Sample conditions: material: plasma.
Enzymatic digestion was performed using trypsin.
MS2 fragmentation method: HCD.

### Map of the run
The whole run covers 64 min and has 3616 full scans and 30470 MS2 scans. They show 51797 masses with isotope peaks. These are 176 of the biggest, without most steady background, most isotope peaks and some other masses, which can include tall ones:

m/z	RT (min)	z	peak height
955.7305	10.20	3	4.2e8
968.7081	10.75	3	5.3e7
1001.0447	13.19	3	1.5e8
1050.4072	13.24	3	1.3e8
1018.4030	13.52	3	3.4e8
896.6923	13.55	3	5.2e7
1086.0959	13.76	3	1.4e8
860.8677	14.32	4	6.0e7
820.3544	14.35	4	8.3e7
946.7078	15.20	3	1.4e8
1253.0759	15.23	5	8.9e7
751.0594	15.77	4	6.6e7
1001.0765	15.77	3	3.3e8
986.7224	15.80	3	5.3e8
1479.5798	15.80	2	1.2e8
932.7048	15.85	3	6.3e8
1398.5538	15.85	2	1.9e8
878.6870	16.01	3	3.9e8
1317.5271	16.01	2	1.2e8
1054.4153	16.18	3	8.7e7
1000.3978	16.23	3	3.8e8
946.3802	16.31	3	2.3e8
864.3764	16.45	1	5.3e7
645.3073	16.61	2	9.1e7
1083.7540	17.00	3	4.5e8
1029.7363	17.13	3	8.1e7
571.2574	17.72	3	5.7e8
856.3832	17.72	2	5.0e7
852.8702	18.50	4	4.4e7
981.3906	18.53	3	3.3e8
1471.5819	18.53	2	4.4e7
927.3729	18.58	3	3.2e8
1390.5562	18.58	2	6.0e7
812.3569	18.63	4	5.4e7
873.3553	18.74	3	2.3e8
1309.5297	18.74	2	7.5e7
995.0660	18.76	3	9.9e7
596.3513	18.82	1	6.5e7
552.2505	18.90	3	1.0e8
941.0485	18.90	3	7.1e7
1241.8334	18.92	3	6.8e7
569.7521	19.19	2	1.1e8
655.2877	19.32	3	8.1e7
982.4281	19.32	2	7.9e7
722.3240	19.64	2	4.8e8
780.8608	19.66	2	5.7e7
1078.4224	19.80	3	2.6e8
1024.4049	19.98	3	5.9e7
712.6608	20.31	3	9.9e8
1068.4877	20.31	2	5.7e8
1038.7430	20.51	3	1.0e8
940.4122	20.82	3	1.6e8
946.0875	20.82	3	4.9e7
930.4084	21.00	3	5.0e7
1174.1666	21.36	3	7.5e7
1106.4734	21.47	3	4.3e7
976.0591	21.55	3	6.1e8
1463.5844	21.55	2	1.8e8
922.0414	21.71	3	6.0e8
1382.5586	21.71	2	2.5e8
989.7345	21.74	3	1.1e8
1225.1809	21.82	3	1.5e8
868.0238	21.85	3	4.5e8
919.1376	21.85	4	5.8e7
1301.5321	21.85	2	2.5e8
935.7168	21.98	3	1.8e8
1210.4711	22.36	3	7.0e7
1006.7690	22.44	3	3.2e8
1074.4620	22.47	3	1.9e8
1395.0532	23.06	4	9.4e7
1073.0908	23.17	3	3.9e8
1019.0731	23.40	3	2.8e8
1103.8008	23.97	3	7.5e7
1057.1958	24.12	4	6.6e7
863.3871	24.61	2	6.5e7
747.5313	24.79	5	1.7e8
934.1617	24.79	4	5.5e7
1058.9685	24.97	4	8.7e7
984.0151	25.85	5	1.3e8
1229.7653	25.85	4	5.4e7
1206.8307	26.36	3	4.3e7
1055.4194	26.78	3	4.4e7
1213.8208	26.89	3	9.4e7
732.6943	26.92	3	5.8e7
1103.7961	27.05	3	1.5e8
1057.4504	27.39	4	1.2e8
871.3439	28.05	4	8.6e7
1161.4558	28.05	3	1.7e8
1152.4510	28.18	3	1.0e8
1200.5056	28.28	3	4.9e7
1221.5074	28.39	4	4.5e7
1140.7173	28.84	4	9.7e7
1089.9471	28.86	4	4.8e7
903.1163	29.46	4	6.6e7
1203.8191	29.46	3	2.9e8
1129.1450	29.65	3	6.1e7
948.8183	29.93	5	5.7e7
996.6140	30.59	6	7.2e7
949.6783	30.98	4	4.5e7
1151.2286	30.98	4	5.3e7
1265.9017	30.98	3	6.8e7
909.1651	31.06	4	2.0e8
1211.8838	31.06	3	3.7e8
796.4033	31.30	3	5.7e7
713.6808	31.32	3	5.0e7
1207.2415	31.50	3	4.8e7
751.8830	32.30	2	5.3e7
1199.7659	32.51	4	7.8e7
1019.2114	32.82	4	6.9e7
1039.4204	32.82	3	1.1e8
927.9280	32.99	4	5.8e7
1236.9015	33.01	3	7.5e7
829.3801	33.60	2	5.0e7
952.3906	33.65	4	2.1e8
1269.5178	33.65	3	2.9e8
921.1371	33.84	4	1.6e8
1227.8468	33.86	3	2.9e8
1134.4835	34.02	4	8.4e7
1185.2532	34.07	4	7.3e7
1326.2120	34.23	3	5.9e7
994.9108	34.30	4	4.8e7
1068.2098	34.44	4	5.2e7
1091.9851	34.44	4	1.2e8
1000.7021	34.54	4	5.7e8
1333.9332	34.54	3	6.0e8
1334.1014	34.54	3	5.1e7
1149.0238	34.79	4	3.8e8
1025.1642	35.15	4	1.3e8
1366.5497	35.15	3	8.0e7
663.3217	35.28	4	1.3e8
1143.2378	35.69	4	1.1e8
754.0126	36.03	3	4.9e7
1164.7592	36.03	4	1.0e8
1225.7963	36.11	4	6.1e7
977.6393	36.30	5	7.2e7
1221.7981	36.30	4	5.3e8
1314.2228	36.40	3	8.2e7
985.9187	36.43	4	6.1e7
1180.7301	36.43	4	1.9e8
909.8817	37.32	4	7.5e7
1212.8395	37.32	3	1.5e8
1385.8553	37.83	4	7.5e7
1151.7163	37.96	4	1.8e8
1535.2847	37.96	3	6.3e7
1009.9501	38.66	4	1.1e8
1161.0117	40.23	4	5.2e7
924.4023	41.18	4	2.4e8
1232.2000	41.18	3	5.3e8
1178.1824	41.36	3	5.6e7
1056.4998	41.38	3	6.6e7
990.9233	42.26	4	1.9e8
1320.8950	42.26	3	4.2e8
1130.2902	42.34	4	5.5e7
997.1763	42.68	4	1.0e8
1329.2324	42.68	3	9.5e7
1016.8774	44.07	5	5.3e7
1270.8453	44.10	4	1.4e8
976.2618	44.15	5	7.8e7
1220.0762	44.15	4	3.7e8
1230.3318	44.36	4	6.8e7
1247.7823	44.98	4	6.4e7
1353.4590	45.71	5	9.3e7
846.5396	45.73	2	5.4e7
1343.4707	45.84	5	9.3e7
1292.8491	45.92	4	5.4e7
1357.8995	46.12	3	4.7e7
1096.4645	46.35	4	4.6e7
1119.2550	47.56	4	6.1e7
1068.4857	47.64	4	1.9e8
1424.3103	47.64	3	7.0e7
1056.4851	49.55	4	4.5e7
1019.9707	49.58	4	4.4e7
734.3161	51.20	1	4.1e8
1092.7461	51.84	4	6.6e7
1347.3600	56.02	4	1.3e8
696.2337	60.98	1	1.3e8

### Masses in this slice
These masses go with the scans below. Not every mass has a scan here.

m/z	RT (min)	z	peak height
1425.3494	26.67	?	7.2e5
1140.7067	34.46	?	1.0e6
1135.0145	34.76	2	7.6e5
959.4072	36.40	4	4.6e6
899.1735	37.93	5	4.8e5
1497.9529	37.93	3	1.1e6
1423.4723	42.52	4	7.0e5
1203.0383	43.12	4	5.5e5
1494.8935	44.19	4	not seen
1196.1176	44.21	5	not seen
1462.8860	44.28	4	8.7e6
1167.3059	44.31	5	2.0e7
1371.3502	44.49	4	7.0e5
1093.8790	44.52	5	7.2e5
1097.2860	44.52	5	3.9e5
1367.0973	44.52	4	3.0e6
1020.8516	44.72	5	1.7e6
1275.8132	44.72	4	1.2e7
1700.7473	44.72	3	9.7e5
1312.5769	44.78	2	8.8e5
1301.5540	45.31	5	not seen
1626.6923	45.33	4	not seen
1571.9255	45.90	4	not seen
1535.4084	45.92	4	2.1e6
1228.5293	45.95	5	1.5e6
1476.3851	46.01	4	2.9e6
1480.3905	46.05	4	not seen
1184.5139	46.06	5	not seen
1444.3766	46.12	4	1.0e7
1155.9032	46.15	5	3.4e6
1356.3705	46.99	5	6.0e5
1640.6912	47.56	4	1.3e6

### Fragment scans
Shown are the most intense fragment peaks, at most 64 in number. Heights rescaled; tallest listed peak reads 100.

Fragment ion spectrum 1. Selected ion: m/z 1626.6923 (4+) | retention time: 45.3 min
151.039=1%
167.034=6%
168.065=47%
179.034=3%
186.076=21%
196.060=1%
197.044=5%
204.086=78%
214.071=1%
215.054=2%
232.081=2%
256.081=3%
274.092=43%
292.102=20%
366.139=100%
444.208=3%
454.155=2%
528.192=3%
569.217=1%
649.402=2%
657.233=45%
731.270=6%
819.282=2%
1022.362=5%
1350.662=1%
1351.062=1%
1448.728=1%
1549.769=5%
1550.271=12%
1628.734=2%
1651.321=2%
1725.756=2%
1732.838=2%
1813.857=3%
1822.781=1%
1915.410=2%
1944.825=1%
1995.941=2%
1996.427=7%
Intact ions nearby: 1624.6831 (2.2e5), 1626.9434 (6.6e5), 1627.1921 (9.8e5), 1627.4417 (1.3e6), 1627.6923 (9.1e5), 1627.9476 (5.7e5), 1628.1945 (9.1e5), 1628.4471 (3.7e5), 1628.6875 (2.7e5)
Possible identities: unknown

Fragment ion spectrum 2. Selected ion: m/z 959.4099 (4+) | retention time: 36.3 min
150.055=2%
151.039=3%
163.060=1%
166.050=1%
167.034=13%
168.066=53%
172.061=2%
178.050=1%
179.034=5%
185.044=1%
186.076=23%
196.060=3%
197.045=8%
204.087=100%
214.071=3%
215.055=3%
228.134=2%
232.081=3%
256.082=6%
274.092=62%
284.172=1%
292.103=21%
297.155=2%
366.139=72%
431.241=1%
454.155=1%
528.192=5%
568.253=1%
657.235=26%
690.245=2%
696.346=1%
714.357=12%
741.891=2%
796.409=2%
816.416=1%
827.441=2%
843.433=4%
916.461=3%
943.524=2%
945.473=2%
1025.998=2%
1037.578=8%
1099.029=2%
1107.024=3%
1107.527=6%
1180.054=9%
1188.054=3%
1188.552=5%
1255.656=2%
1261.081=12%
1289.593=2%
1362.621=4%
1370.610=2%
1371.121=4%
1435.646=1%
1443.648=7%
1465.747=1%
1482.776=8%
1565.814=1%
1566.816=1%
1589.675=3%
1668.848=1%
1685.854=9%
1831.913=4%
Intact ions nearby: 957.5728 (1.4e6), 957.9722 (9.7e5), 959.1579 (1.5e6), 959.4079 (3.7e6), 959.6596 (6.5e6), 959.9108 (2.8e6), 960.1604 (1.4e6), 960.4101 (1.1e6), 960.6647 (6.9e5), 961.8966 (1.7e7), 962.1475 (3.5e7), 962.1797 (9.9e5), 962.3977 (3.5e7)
Possible identities:
- N(+2350.83)LSMPLLPADFHK selected as M+1 [0.90]
Matched peaks: oxonium HexNAc (204.087); oxonium HexHexNAc (366.139); oxonium NeuAc-H2O (274.092); oxonium HexNAc-2H2O (168.066); oxonium HexHexNAcNeuAc (657.235); oxonium HexNAc-H2O (186.076); oxonium NeuAc (292.103); y(6) (714.357); Y1 (1685.854); Y0 (1482.776); y(9) (1037.578); Y4^2 M+1 (1107.527); oxonium Hex2HexNAc (528.192); Y5^2 M+1 (1188.552); Y1^2 (843.433); Y1+Fuc (1831.913); Y4^2 (1107.024); Y5^2 (1188.054); Y1+Fuc^2 (916.461); y(7) (827.441); b(2) (228.134); Y0^2 (741.891); y(11) (1255.656); b(3)-H2O (297.155); Y3^2 (1025.998); internal-PADFH (568.253); y(3) (431.241); y(6)-H2O (696.346); y(2) (284.172)

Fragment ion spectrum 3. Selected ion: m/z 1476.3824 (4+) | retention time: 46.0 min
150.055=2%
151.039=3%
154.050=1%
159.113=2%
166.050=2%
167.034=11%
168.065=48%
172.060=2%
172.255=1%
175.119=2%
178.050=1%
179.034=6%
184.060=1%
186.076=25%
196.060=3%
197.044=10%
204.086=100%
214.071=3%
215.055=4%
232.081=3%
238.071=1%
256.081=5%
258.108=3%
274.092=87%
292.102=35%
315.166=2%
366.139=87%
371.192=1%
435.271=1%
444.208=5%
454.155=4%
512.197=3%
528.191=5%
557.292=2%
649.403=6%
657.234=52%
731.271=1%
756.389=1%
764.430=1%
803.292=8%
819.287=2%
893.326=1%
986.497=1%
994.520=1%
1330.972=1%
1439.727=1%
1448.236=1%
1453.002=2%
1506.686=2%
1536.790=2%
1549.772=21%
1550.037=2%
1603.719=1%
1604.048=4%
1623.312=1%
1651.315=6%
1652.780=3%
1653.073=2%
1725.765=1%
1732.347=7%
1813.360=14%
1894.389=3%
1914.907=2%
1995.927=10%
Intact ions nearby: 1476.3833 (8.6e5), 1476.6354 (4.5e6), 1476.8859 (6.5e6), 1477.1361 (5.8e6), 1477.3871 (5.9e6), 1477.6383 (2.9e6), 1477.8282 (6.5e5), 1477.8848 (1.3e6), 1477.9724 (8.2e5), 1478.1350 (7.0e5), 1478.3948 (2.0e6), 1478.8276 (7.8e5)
Possible identities:
- SVQEIQATFFYFTPN(+3007.06)KTEDTIFLR [0.90]
Matched peaks: oxonium HexNAc (204.086); oxonium NeuAc-H2O (274.092); oxonium HexHexNAc (366.139); oxonium HexHexNAcNeuAc (657.234); oxonium HexNAc-2H2O (168.065); oxonium NeuAc (292.102); oxonium HexNAc-H2O (186.076); Y1^2 (1549.772); Y4^2 (1813.360); Y3^2 (1732.347); Y2^2 (1651.315); y(5) (649.403); oxonium Hex2HexNAc (528.191); b(4) (444.208); oxonium HexHexNAcFuc (512.197); internal-QE (258.108); Y5^2 (1894.389); b(3) (315.166); y(1) (175.119); b(5) (557.292); a(2) (159.113); b(7) (756.389); Y0^2 (1448.236); y(3) (435.271); y(6) (764.430); y(8) (994.520); internal-QEI (371.192); b(9)-H2O (986.497)

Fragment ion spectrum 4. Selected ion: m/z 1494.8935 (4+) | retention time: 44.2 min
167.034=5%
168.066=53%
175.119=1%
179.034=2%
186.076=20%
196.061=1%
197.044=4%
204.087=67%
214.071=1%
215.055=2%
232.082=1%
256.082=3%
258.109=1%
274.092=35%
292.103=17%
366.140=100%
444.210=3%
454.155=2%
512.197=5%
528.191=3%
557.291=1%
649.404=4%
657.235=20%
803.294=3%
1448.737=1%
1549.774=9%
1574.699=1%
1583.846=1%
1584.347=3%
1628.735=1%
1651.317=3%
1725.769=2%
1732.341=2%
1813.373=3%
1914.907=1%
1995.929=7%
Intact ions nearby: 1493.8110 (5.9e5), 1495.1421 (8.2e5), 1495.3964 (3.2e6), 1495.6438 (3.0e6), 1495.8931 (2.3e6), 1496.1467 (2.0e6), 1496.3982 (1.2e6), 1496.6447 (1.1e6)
Possible identities: unidentified

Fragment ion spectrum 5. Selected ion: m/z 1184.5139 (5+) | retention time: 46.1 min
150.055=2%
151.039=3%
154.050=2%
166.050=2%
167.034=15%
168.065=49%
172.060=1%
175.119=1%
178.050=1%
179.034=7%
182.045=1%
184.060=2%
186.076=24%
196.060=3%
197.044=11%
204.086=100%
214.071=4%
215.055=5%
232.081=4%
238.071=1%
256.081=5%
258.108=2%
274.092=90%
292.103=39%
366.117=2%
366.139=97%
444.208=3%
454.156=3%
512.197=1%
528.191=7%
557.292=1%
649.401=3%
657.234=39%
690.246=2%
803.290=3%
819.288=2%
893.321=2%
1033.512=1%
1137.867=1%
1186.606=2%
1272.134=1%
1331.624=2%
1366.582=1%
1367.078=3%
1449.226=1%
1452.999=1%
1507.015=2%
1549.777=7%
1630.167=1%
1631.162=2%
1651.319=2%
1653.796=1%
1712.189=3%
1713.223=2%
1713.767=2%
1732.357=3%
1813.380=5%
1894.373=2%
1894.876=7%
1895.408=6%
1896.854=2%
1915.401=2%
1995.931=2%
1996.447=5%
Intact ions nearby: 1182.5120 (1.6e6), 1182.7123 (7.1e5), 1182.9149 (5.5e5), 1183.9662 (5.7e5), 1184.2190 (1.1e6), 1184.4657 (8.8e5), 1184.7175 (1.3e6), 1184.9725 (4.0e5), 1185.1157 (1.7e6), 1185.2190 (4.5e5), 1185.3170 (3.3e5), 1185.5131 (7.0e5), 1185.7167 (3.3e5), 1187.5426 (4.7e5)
Possible identities: no peptide assigned

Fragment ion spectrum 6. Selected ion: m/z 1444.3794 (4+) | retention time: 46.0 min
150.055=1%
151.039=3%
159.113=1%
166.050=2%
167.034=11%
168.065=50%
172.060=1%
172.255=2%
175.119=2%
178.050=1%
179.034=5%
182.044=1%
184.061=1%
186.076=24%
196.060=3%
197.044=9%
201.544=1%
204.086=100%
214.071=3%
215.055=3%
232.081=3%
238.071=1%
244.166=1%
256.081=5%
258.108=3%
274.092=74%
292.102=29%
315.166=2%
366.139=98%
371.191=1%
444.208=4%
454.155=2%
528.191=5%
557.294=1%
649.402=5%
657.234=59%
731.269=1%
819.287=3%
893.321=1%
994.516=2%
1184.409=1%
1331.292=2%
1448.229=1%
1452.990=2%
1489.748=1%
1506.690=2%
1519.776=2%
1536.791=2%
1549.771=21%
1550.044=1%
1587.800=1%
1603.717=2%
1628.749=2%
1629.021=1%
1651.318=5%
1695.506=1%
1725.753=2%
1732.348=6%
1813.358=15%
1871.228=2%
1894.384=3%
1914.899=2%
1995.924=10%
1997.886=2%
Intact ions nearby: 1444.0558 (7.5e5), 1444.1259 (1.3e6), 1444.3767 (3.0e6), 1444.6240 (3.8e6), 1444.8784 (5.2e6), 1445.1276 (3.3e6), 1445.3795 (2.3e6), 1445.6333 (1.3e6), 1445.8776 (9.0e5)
Possible identities:
- SVQEIQATFFYFTPNKTEDTIFLR plus an N-glycan near 2879 Da; its composition is open [0.90]
Matched peaks: oxonium HexNAc (204.086); oxonium HexHexNAc (366.139); oxonium NeuAc-H2O (274.092); oxonium HexHexNAcNeuAc (657.234); oxonium HexNAc-2H2O (168.065); oxonium NeuAc (292.102); oxonium HexNAc-H2O (186.076); Y1^2 (1549.771); Y4^2 (1813.358); Y3^2 (1732.348); Y2^2 (1651.318); y(5) (649.402); oxonium Hex2HexNAc (528.191); b(4) (444.208); Y5^2 (1894.384); internal-QE (258.108); b(3) (315.166); y(1) (175.119); y(8) (994.516); b(5) (557.294); Y0^2 (1448.229); a(2) (159.113); internal-QEI (371.191)

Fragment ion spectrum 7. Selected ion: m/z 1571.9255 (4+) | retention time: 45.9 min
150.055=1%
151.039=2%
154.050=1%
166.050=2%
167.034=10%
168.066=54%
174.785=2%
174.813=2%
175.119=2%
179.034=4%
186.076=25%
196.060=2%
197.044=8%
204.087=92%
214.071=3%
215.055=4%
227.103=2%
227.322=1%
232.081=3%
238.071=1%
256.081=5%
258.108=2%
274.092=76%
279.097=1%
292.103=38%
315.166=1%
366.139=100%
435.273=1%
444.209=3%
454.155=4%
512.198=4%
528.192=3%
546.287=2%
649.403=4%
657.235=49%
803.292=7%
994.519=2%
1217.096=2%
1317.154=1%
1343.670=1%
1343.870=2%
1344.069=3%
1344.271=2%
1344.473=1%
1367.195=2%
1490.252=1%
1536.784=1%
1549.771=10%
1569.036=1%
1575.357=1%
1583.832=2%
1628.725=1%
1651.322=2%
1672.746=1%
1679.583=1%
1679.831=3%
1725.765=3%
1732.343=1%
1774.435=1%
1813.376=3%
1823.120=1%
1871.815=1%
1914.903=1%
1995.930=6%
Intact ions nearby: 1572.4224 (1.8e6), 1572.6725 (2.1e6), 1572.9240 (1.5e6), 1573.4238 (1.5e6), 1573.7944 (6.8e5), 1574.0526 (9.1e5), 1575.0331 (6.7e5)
Possible identities:
- SVQEIQATFFYFTPNKTEDTIFLR with an N-glycan of about 3389 Da, composition not settled [0.90]
Matched peaks: oxonium HexHexNAc (366.139); oxonium HexNAc (204.087); oxonium NeuAc-H2O (274.092); oxonium HexNAc-2H2O (168.066); oxonium HexHexNAcNeuAc (657.235); oxonium NeuAc (292.103); oxonium HexNAc-H2O (186.076); Y1^2 (1549.771); y(5) (649.403); oxonium HexHexNAcFuc (512.198); oxonium Hex2HexNAc (528.192); b(4) (444.209); Y4^2 (1813.376); Y2^2 (1651.322); y(1) (175.119); internal-QE (258.108); y(8) (994.519); Y3^2 (1732.343); b(3) (315.166); y(3) (435.273)

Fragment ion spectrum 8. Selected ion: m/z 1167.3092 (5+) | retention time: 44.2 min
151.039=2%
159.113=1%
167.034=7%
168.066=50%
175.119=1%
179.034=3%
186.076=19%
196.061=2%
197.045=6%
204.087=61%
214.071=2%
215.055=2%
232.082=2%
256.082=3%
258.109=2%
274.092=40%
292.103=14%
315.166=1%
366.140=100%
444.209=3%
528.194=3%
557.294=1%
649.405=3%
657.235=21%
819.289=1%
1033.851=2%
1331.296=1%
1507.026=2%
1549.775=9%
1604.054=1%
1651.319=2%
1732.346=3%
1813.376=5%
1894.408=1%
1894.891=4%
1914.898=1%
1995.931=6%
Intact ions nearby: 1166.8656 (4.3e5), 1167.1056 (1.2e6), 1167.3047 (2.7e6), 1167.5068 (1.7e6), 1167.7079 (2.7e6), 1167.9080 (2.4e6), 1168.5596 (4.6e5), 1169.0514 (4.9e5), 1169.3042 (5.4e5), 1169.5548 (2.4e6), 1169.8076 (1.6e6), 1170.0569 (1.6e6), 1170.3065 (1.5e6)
Possible identities:
- SVQEIQATFFYFTPN(+2935.04)KTEDTIFLR selected as M+2 [0.90]
Matched peaks: oxonium HexHexNAc (366.140); oxonium HexNAc (204.087); oxonium HexNAc-2H2O (168.066); oxonium NeuAc-H2O (274.092); oxonium HexHexNAcNeuAc (657.235); oxonium HexNAc-H2O (186.076); oxonium NeuAc (292.103); Y1^2 (1549.775); Y4^2 (1813.376); oxonium Hex2HexNAc (528.194); y(5) (649.405); b(4) (444.209); Y3^2 (1732.346); Y2^2 (1651.319); internal-QE (258.109); Y5^2 (1894.408); b(3) (315.166); a(2) (159.113); b(5) (557.294); y(1) (175.119)

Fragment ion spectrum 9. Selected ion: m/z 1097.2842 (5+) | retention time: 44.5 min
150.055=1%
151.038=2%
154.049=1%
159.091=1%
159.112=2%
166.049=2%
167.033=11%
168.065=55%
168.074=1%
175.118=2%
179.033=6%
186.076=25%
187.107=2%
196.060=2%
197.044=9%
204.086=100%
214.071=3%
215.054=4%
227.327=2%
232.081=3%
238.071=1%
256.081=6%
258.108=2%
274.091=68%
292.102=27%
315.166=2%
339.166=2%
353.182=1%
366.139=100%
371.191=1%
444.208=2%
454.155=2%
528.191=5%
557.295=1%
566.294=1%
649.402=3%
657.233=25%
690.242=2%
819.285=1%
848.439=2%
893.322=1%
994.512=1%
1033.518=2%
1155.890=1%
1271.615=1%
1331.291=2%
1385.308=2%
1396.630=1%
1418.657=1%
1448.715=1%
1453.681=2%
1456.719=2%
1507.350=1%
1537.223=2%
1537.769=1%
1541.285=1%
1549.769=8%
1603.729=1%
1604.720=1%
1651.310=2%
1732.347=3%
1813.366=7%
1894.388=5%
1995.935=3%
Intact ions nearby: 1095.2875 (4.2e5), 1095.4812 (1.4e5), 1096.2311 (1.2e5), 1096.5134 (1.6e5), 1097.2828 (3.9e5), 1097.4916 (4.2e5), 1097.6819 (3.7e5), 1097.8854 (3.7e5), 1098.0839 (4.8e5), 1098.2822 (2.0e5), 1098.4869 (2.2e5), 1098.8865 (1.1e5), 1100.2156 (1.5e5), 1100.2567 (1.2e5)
Possible identities:
- SVQEIQATFFYFTPNKTEDTIFLR, glycosylated (about 2587 Da of glycan, composition uncertain) [0.90]
Matched peaks: oxonium HexNAc (204.086); oxonium HexHexNAc (366.139); oxonium NeuAc-H2O (274.091); oxonium HexNAc-2H2O (168.065); oxonium NeuAc (292.102); oxonium HexNAc-H2O (186.076); oxonium HexHexNAcNeuAc (657.233); Y1^2 (1549.769); Y4^2 (1813.366); oxonium Hex2HexNAc (528.191); Y5^2 (1894.388); Y3^2 (1732.347); y(5) (649.402); a(2) (159.112); b(4) (444.208); internal-QE (258.108); Y1^3 (1033.518); y(1) (175.118); Y2^2 (1651.310); b(3) (315.166); b(2) (187.107); internal-QEI (371.191); internal-QEI-H2O (353.182); y(8) (994.512); b(5) (557.295)

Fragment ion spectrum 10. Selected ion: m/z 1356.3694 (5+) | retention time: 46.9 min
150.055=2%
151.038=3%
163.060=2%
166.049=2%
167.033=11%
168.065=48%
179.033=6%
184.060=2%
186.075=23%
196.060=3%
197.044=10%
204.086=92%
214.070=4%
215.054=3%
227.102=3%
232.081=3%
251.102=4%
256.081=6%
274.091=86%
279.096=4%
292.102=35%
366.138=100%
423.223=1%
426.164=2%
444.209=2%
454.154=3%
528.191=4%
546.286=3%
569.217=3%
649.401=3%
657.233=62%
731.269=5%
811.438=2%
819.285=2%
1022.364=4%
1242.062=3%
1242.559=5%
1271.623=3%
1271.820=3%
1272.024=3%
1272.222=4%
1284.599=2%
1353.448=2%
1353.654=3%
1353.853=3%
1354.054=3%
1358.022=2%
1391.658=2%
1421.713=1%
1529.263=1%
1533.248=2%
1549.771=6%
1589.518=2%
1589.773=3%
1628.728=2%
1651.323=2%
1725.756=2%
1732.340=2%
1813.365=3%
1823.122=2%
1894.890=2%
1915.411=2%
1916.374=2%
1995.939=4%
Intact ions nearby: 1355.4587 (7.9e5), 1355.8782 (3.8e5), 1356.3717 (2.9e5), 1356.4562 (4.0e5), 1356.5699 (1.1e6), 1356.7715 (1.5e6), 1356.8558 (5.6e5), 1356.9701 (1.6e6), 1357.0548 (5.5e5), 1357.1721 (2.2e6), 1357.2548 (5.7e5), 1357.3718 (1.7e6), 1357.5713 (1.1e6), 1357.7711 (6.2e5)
Possible identities: no reliable match

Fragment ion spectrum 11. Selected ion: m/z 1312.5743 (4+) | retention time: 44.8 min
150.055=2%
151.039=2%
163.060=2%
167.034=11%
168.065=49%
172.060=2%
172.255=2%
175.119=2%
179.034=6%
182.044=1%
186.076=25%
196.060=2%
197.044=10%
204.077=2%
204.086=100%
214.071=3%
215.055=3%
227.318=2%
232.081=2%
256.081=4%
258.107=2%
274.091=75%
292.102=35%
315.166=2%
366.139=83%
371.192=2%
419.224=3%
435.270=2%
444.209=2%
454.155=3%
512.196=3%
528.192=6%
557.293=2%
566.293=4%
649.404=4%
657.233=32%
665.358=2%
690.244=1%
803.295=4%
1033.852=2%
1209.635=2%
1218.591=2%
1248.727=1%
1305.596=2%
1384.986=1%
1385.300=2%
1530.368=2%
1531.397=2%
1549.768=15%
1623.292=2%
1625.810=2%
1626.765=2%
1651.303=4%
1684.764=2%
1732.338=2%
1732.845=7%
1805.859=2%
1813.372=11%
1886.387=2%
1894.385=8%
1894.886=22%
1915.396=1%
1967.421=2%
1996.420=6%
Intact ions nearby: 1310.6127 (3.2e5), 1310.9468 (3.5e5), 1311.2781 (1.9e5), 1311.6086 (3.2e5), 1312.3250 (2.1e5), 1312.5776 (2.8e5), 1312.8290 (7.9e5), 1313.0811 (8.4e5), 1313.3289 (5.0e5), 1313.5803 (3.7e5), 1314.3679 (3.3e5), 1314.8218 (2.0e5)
Possible identities:
- SVQEIQATFFYFTPN(+2350.83)KTEDTIFLR selected as M+1 [0.90]
Matched peaks: oxonium HexNAc (204.086); oxonium HexHexNAc (366.139); oxonium NeuAc-H2O (274.091); oxonium HexNAc-2H2O (168.065); oxonium NeuAc (292.102); oxonium HexHexNAcNeuAc (657.233); oxonium HexNAc-H2O (186.076); Y5^2 M+1 (1894.886); Y1^2 (1549.768); Y4^2 (1813.372); Y5^2 (1894.385); Y3^2 M+1 (1732.845); oxonium Hex2HexNAc (528.192); y(5) (649.404); Y2^2 (1651.303); oxonium HexHexNAcFuc (512.196); y(1) (175.119); Y3^2 (1732.338); b(4) (444.209); internal-QE (258.107); b(5) (557.293); internal-QEI (371.192); b(3) (315.166); y(3) (435.270)

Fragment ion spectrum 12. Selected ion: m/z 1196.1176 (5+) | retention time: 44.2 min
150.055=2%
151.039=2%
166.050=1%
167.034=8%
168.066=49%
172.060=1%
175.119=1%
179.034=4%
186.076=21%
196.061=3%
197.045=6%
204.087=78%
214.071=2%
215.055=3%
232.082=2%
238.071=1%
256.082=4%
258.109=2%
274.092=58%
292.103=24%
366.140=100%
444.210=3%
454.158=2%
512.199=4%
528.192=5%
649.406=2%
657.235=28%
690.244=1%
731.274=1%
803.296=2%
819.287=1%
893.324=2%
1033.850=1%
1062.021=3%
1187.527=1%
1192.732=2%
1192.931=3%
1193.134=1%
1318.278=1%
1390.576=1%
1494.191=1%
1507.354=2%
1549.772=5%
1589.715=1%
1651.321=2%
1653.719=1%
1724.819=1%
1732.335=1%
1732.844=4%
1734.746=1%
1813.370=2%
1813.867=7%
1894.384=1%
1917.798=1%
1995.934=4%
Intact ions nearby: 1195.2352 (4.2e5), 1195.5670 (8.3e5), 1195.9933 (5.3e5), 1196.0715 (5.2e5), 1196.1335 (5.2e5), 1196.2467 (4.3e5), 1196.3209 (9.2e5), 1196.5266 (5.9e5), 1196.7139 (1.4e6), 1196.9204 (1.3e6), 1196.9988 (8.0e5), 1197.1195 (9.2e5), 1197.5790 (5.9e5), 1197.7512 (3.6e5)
Possible identities: unidentified

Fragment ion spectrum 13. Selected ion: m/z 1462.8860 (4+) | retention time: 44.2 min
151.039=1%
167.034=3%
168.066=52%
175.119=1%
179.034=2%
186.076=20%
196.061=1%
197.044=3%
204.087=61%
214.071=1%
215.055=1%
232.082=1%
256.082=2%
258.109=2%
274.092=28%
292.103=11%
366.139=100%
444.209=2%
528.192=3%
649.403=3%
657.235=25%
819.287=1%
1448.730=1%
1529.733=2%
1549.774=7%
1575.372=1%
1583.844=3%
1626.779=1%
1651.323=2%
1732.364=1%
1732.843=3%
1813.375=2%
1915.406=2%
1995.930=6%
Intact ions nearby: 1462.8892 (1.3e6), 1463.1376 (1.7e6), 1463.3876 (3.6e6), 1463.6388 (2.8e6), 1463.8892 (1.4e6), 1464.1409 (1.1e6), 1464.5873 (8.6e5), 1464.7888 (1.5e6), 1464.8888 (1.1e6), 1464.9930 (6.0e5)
Possible identities: no confident match

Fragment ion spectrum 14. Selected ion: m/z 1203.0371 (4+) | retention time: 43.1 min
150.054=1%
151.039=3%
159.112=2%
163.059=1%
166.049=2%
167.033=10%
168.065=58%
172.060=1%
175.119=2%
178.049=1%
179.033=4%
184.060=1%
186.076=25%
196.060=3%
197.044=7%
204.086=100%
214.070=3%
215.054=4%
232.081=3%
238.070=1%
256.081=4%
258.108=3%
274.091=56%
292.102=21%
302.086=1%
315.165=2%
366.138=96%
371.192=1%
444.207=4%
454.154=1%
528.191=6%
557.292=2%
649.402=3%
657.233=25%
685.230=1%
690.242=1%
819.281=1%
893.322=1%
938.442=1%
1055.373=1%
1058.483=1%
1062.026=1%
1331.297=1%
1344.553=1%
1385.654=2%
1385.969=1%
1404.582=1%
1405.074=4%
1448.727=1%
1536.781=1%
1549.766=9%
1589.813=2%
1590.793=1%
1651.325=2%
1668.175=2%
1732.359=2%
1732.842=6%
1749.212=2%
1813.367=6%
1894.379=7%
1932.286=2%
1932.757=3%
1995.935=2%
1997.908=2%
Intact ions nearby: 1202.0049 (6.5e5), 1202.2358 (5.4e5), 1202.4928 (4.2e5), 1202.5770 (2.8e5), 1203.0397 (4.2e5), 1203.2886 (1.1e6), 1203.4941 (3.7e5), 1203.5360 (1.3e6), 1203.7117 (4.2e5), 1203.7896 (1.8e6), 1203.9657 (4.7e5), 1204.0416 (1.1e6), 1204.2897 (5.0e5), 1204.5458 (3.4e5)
Possible identities:
- SVQEIQATFFYFTPN(+1913.68)KTEDTIFLR [0.90]
Matched peaks: oxonium HexNAc (204.086); oxonium HexHexNAc (366.138); oxonium HexNAc-2H2O (168.065); oxonium NeuAc-H2O (274.091); oxonium HexHexNAcNeuAc (657.233); oxonium HexNAc-H2O (186.076); oxonium NeuAc (292.102); Y1^2 (1549.766); Y5^2 (1894.379); Y4^2 (1813.367); oxonium Hex2HexNAc (528.191); b(4) (444.207); internal-QE (258.108); y(5) (649.402); b(3) (315.165); a(2) (159.112); y(1) (175.119); b(5) (557.292); y(17)-NH3^2 (1062.026); internal-QEI (371.192)

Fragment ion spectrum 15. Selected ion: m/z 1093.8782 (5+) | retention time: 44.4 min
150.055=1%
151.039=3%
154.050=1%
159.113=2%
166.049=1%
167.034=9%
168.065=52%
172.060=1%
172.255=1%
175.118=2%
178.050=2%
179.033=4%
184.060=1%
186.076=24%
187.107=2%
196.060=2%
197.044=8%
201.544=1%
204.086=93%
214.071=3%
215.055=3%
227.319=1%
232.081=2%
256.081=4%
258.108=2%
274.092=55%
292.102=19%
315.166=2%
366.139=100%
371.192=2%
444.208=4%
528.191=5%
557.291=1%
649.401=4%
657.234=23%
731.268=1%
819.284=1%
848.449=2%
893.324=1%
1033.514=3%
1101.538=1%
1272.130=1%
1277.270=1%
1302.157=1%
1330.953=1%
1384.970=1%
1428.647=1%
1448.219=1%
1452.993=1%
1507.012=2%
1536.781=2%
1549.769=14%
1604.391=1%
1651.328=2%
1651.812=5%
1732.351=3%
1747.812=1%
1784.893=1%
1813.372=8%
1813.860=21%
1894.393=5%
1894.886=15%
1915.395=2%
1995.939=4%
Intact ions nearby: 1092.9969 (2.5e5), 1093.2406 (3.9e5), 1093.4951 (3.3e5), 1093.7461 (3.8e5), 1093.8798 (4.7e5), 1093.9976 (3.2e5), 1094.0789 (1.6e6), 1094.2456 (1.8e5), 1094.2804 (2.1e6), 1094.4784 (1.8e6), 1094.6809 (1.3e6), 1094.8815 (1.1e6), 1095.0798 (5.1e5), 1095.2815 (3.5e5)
Possible identities:
- SVQEIQATFFYFTPN(+2569.90)KTEDTIFLR [0.90]
Matched peaks: oxonium HexHexNAc (366.139); oxonium HexNAc (204.086); oxonium NeuAc-H2O (274.092); oxonium HexNAc-2H2O (168.065); oxonium HexNAc-H2O (186.076); oxonium HexHexNAcNeuAc (657.234); Y4^2 M+1 (1813.860); oxonium NeuAc (292.102); Y5^2 M+1 (1894.886); Y1^2 (1549.769); Y4^2 (1813.372); oxonium Hex2HexNAc (528.191); Y5^2 (1894.393); b(4) (444.208); y(5) (649.401); Y1^3 (1033.514); y(1) (175.118); internal-QE (258.108); a(2) (159.113); b(3) (315.166); internal-QEI (371.192); b(2) (187.107); b(5) (557.291); Y0^2 (1448.219)

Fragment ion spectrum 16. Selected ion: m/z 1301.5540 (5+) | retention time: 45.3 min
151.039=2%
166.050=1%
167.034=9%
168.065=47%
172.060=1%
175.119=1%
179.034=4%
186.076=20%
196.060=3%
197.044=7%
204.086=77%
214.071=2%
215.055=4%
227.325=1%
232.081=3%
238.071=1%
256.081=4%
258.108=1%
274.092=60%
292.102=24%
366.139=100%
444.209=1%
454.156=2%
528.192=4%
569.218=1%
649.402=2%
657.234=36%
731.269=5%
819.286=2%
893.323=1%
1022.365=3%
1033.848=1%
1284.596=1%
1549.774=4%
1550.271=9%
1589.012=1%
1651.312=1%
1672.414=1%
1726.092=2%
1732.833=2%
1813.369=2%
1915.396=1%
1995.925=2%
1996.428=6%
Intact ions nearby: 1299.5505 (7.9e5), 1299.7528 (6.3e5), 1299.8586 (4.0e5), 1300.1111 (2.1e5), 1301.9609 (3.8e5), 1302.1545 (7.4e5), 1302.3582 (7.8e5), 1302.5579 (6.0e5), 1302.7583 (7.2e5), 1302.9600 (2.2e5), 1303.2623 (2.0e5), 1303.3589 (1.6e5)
Possible identities: not identified

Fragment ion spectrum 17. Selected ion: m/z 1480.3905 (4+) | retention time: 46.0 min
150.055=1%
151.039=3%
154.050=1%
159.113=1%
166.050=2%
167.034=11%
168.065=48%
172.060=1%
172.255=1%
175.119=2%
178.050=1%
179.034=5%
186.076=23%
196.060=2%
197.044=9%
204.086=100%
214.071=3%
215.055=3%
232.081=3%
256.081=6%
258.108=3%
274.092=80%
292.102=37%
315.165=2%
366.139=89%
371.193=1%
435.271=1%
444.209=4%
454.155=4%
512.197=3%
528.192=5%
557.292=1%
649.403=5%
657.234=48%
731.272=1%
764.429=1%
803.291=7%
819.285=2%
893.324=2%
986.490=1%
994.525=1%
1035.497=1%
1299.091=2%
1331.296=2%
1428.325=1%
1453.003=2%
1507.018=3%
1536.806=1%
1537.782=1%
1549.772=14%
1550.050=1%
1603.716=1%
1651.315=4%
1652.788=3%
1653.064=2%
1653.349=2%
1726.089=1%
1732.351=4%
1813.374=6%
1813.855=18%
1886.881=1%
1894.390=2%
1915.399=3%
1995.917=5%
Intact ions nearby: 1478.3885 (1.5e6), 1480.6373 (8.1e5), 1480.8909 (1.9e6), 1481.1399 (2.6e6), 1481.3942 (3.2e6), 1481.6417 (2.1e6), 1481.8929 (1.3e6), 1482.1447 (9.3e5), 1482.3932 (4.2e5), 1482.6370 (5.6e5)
Possible identities:
- SVQEIQATFFYFTPNKTEDTIFLR plus an N-glycan near 3023 Da; its composition is open [0.90]
Matched peaks: oxonium HexNAc (204.086); oxonium HexHexNAc (366.139); oxonium NeuAc-H2O (274.092); oxonium HexHexNAcNeuAc (657.234); oxonium HexNAc-2H2O (168.065); oxonium NeuAc (292.102); oxonium HexNAc-H2O (186.076); Y1^2 (1549.772); Y4^2 (1813.374); y(5) (649.403); oxonium Hex2HexNAc (528.192); Y2^2 (1651.315); b(4) (444.209); Y3^2 (1732.351); internal-QE (258.108); b(3) (315.165); y(1) (175.119); Y5^2 (1894.390); y(8) (994.525); b(5) (557.292); y(6) (764.429); y(3) (435.271); internal-QEI (371.193); a(2) (159.113); b(9)-H2O (986.490)

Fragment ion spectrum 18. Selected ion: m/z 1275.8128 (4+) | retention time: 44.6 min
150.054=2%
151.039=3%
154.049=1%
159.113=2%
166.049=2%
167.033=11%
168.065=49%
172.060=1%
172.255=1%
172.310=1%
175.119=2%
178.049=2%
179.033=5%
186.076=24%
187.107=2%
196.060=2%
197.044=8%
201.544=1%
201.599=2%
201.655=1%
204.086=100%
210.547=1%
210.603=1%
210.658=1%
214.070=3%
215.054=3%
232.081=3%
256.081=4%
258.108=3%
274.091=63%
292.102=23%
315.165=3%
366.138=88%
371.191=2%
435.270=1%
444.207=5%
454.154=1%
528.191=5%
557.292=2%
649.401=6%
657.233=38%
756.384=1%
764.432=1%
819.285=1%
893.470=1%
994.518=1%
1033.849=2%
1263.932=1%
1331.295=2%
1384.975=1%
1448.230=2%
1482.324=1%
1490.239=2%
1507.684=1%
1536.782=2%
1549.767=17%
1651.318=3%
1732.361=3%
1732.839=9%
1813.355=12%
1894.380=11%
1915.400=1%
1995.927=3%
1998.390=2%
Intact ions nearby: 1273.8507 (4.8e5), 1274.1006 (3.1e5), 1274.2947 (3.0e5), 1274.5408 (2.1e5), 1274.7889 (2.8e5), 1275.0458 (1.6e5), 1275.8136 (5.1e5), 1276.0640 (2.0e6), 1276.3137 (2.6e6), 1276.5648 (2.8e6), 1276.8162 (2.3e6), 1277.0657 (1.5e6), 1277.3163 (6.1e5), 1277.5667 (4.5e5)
Possible identities:
- SVQEIQATFFYFTPN(+2204.77)KTEDTIFLR [0.90]
Matched peaks: oxonium HexNAc (204.086); oxonium HexHexNAc (366.138); oxonium NeuAc-H2O (274.091); oxonium HexNAc-2H2O (168.065); oxonium HexHexNAcNeuAc (657.233); oxonium HexNAc-H2O (186.076); oxonium NeuAc (292.102); Y1^2 (1549.767); Y4^2 (1813.355); Y5^2 (1894.380); y(5) (649.401); b(4) (444.207); oxonium Hex2HexNAc (528.191); internal-QE (258.108); b(3) (315.165); Y2^2 (1651.318); a(2) (159.113); b(5) (557.292); y(1) (175.119); b(2) (187.107); Y0^2 (1448.230); internal-QEI (371.191); y(3) (435.270); y(8) (994.518); b(7) (756.384); y(6) (764.432); y(7) (893.470)

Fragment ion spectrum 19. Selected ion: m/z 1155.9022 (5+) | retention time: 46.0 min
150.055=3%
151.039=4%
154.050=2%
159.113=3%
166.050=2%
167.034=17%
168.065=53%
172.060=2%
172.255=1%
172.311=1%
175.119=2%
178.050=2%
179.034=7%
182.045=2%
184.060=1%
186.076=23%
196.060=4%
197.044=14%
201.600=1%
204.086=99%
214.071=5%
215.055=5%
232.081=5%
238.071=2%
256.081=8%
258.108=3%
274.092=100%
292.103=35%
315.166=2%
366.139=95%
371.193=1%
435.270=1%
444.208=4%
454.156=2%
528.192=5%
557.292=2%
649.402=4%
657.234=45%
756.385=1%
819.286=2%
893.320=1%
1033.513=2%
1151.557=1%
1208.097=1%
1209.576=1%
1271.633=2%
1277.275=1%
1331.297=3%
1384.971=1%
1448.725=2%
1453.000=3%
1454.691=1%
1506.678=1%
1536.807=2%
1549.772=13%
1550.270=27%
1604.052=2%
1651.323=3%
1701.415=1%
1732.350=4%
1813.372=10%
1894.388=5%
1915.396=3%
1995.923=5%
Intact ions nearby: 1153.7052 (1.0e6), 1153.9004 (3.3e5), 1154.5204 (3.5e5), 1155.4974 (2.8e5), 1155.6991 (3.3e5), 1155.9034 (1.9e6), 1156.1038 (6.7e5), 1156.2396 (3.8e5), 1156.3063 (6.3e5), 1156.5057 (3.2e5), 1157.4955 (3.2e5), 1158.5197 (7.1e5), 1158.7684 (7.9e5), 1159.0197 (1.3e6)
Possible identities:
- SVQEIQATFFYFTPNKTEDTIFLR, glycosylated (about 2880 Da of glycan, composition uncertain) [0.90]
Matched peaks: oxonium HexNAc (204.086); oxonium HexHexNAc (366.139); oxonium HexNAc-2H2O (168.065); Y1^2 M+1 (1550.270); oxonium HexNAc-H2O (186.076); Y1^2 (1549.772); Y4^2 (1813.372); oxonium Hex2HexNAc (528.192); Y5^2 (1894.388); Y3^2 (1732.350); b(4) (444.208); y(5) (649.402); Y2^2 (1651.323); internal-QE (258.108); a(2) (159.113); b(5) (557.292); b(3) (315.166); Y1^3 (1033.513); y(1) (175.119); internal-QEI (371.193); b(7) (756.385); y(3) (435.270)

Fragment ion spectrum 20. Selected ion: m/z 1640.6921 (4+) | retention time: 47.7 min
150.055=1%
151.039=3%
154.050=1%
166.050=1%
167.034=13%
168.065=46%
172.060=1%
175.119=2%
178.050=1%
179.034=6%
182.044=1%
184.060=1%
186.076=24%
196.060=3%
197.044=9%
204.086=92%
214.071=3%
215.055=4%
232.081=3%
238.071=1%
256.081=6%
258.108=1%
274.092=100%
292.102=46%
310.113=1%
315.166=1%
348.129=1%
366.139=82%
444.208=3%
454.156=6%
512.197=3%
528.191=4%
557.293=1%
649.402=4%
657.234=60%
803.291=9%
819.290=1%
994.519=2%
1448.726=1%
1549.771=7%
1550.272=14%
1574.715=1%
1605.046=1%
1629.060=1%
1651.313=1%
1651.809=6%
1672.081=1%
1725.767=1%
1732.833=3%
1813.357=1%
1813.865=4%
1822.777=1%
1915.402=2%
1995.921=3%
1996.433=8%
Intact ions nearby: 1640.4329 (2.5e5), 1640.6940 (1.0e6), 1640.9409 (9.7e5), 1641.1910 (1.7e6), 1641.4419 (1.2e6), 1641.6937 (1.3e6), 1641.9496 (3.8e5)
Possible identities:
- SVQEIQATFFYFTPN(+3663.29)KTEDTIFLR selected as M+1 [0.90]
Matched peaks: oxonium NeuAc-H2O (274.092); oxonium HexNAc (204.086); oxonium HexHexNAc (366.139); oxonium HexHexNAcNeuAc (657.234); oxonium NeuAc (292.102); oxonium HexNAc-2H2O (168.065); oxonium HexNAc-H2O (186.076); Y1^2 M+1 (1550.272); Y1^2 (1549.771); Y2^2 M+1 (1651.809); y(5) (649.402); oxonium Hex2HexNAc (528.191); Y4^2 M+1 (1813.865); oxonium HexHexNAcFuc (512.197); b(4) (444.208); y(1) (175.119); y(8) (994.519); Y2^2 (1651.313); Y4^2 (1813.357); internal-QE (258.108); b(3) (315.166); b(5) (557.293)

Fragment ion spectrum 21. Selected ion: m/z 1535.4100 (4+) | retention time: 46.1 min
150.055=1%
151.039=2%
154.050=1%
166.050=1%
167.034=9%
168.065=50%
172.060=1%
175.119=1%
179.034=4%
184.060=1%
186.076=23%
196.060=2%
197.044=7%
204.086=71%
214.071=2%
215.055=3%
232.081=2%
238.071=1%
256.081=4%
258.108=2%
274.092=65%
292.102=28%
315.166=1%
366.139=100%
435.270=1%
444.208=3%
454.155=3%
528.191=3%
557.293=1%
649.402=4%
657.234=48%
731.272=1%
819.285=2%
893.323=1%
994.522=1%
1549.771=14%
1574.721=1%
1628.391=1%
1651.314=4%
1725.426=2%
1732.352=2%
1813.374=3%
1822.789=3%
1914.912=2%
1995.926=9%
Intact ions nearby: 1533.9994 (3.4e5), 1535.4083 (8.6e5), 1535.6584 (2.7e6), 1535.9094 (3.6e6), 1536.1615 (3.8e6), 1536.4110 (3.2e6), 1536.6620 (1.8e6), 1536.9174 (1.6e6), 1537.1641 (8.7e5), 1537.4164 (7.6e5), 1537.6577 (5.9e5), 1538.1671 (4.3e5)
Possible identities:
- SVQEIQATFFYFTPNKTEDTIFLR with an N-glycan of about 3243 Da, composition not settled [0.90]
Matched peaks: oxonium HexHexNAc (366.139); oxonium HexNAc (204.086); oxonium NeuAc-H2O (274.092); oxonium HexNAc-2H2O (168.065); oxonium HexHexNAcNeuAc (657.234); oxonium NeuAc (292.102); oxonium HexNAc-H2O (186.076); Y1^2 (1549.771); Y2^2 (1651.314); y(5) (649.402); Y4^2 (1813.374); b(4) (444.208); oxonium Hex2HexNAc (528.191); internal-QE (258.108); b(3) (315.166); y(1) (175.119); y(8) (994.522); b(5) (557.293); y(3) (435.270)

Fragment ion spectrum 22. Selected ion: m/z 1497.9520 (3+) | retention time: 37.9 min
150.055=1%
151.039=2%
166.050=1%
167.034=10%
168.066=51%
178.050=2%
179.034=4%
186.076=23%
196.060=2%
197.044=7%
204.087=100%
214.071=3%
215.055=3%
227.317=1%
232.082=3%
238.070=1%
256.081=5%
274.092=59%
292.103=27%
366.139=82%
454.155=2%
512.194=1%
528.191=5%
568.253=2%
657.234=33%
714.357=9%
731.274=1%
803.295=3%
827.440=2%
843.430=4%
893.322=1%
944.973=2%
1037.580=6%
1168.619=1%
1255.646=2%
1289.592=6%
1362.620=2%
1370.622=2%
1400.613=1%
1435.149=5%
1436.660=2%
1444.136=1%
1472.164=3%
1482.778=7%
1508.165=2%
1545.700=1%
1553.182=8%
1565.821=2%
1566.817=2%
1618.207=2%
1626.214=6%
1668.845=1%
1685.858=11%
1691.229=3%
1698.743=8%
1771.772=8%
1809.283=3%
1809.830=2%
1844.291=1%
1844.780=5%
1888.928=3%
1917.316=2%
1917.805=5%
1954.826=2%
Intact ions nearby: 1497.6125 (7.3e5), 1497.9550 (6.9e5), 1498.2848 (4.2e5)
Possible identities:
- N(+3007.06)LSMPLLPADFHK selected as M+2 [0.90]
Matched peaks: oxonium HexNAc (204.087); oxonium HexHexNAc (366.139); oxonium NeuAc-H2O (274.092); oxonium HexNAc-2H2O (168.066); oxonium HexHexNAcNeuAc (657.234); oxonium NeuAc (292.103); oxonium HexNAc-H2O (186.076); Y1 (1685.858); y(6) (714.357); Y0 (1482.778); y(9) (1037.580); oxonium Hex2HexNAc (528.191); Y1^2 (843.430); Y2 (1888.928); y(7) (827.440); y(11) (1255.646); internal-PADFH (568.253); Y2^2 (944.973); oxonium HexHexNAcFuc (512.194); y(10) (1168.619)

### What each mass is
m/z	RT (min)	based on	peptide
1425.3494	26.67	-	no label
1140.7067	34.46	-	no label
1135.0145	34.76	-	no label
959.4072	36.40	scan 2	N(+2350.83)LSMPLLPADFHK selected as M+1
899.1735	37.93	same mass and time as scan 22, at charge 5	N(+3007.06)LSMPLLPADFHK selected as M+2
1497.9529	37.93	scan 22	N(+3007.06)LSMPLLPADFHK selected as M+2
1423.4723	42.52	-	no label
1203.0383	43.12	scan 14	SVQEIQATFFYFTPN(+1913.68)KTEDTIFLR
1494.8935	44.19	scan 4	no label
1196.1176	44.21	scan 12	no label
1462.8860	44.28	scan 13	no label
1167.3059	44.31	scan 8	SVQEIQATFFYFTPN(+2935.04)KTEDTIFLR selected as M+2
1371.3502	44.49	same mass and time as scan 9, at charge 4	SVQEIQATFFYFTPNKTEDTIFLR with an N-glycan of about 2587 Da, composition not settled
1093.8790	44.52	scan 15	SVQEIQATFFYFTPN(+2569.90)KTEDTIFLR
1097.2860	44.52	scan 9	SVQEIQATFFYFTPNKTEDTIFLR plus an N-glycan near 2587 Da; its composition is open
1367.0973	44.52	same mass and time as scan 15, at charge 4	SVQEIQATFFYFTPN(+2569.90)KTEDTIFLR
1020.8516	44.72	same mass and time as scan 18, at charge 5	SVQEIQATFFYFTPN(+2204.77)KTEDTIFLR
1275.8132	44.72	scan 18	SVQEIQATFFYFTPN(+2204.77)KTEDTIFLR
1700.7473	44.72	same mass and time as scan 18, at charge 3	SVQEIQATFFYFTPN(+2204.77)KTEDTIFLR
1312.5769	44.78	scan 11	SVQEIQATFFYFTPN(+2350.83)KTEDTIFLR selected as M+1
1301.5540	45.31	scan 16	no label
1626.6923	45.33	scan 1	no label
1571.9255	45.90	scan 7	SVQEIQATFFYFTPNKTEDTIFLR plus an N-glycan near 3389 Da; its composition is open
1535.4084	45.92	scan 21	SVQEIQATFFYFTPNKTEDTIFLR, glycosylated (about 3243 Da of glycan, composition uncertain)
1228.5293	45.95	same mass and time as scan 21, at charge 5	SVQEIQATFFYFTPNKTEDTIFLR carrying about 3243 Da of N-glycan of unsettled composition
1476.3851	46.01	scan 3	SVQEIQATFFYFTPN(+3007.06)KTEDTIFLR
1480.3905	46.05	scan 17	SVQEIQATFFYFTPNKTEDTIFLR, glycosylated (about 3023 Da of glycan, composition uncertain)
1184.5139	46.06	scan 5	no label
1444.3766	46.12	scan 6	SVQEIQATFFYFTPNKTEDTIFLR carrying about 2879 Da of N-glycan of unsettled composition
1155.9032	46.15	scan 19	SVQEIQATFFYFTPNKTEDTIFLR plus an N-glycan near 2880 Da; its composition is open
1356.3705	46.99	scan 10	no label
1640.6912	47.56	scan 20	SVQEIQATFFYFTPN(+3663.29)KTEDTIFLR selected as M+1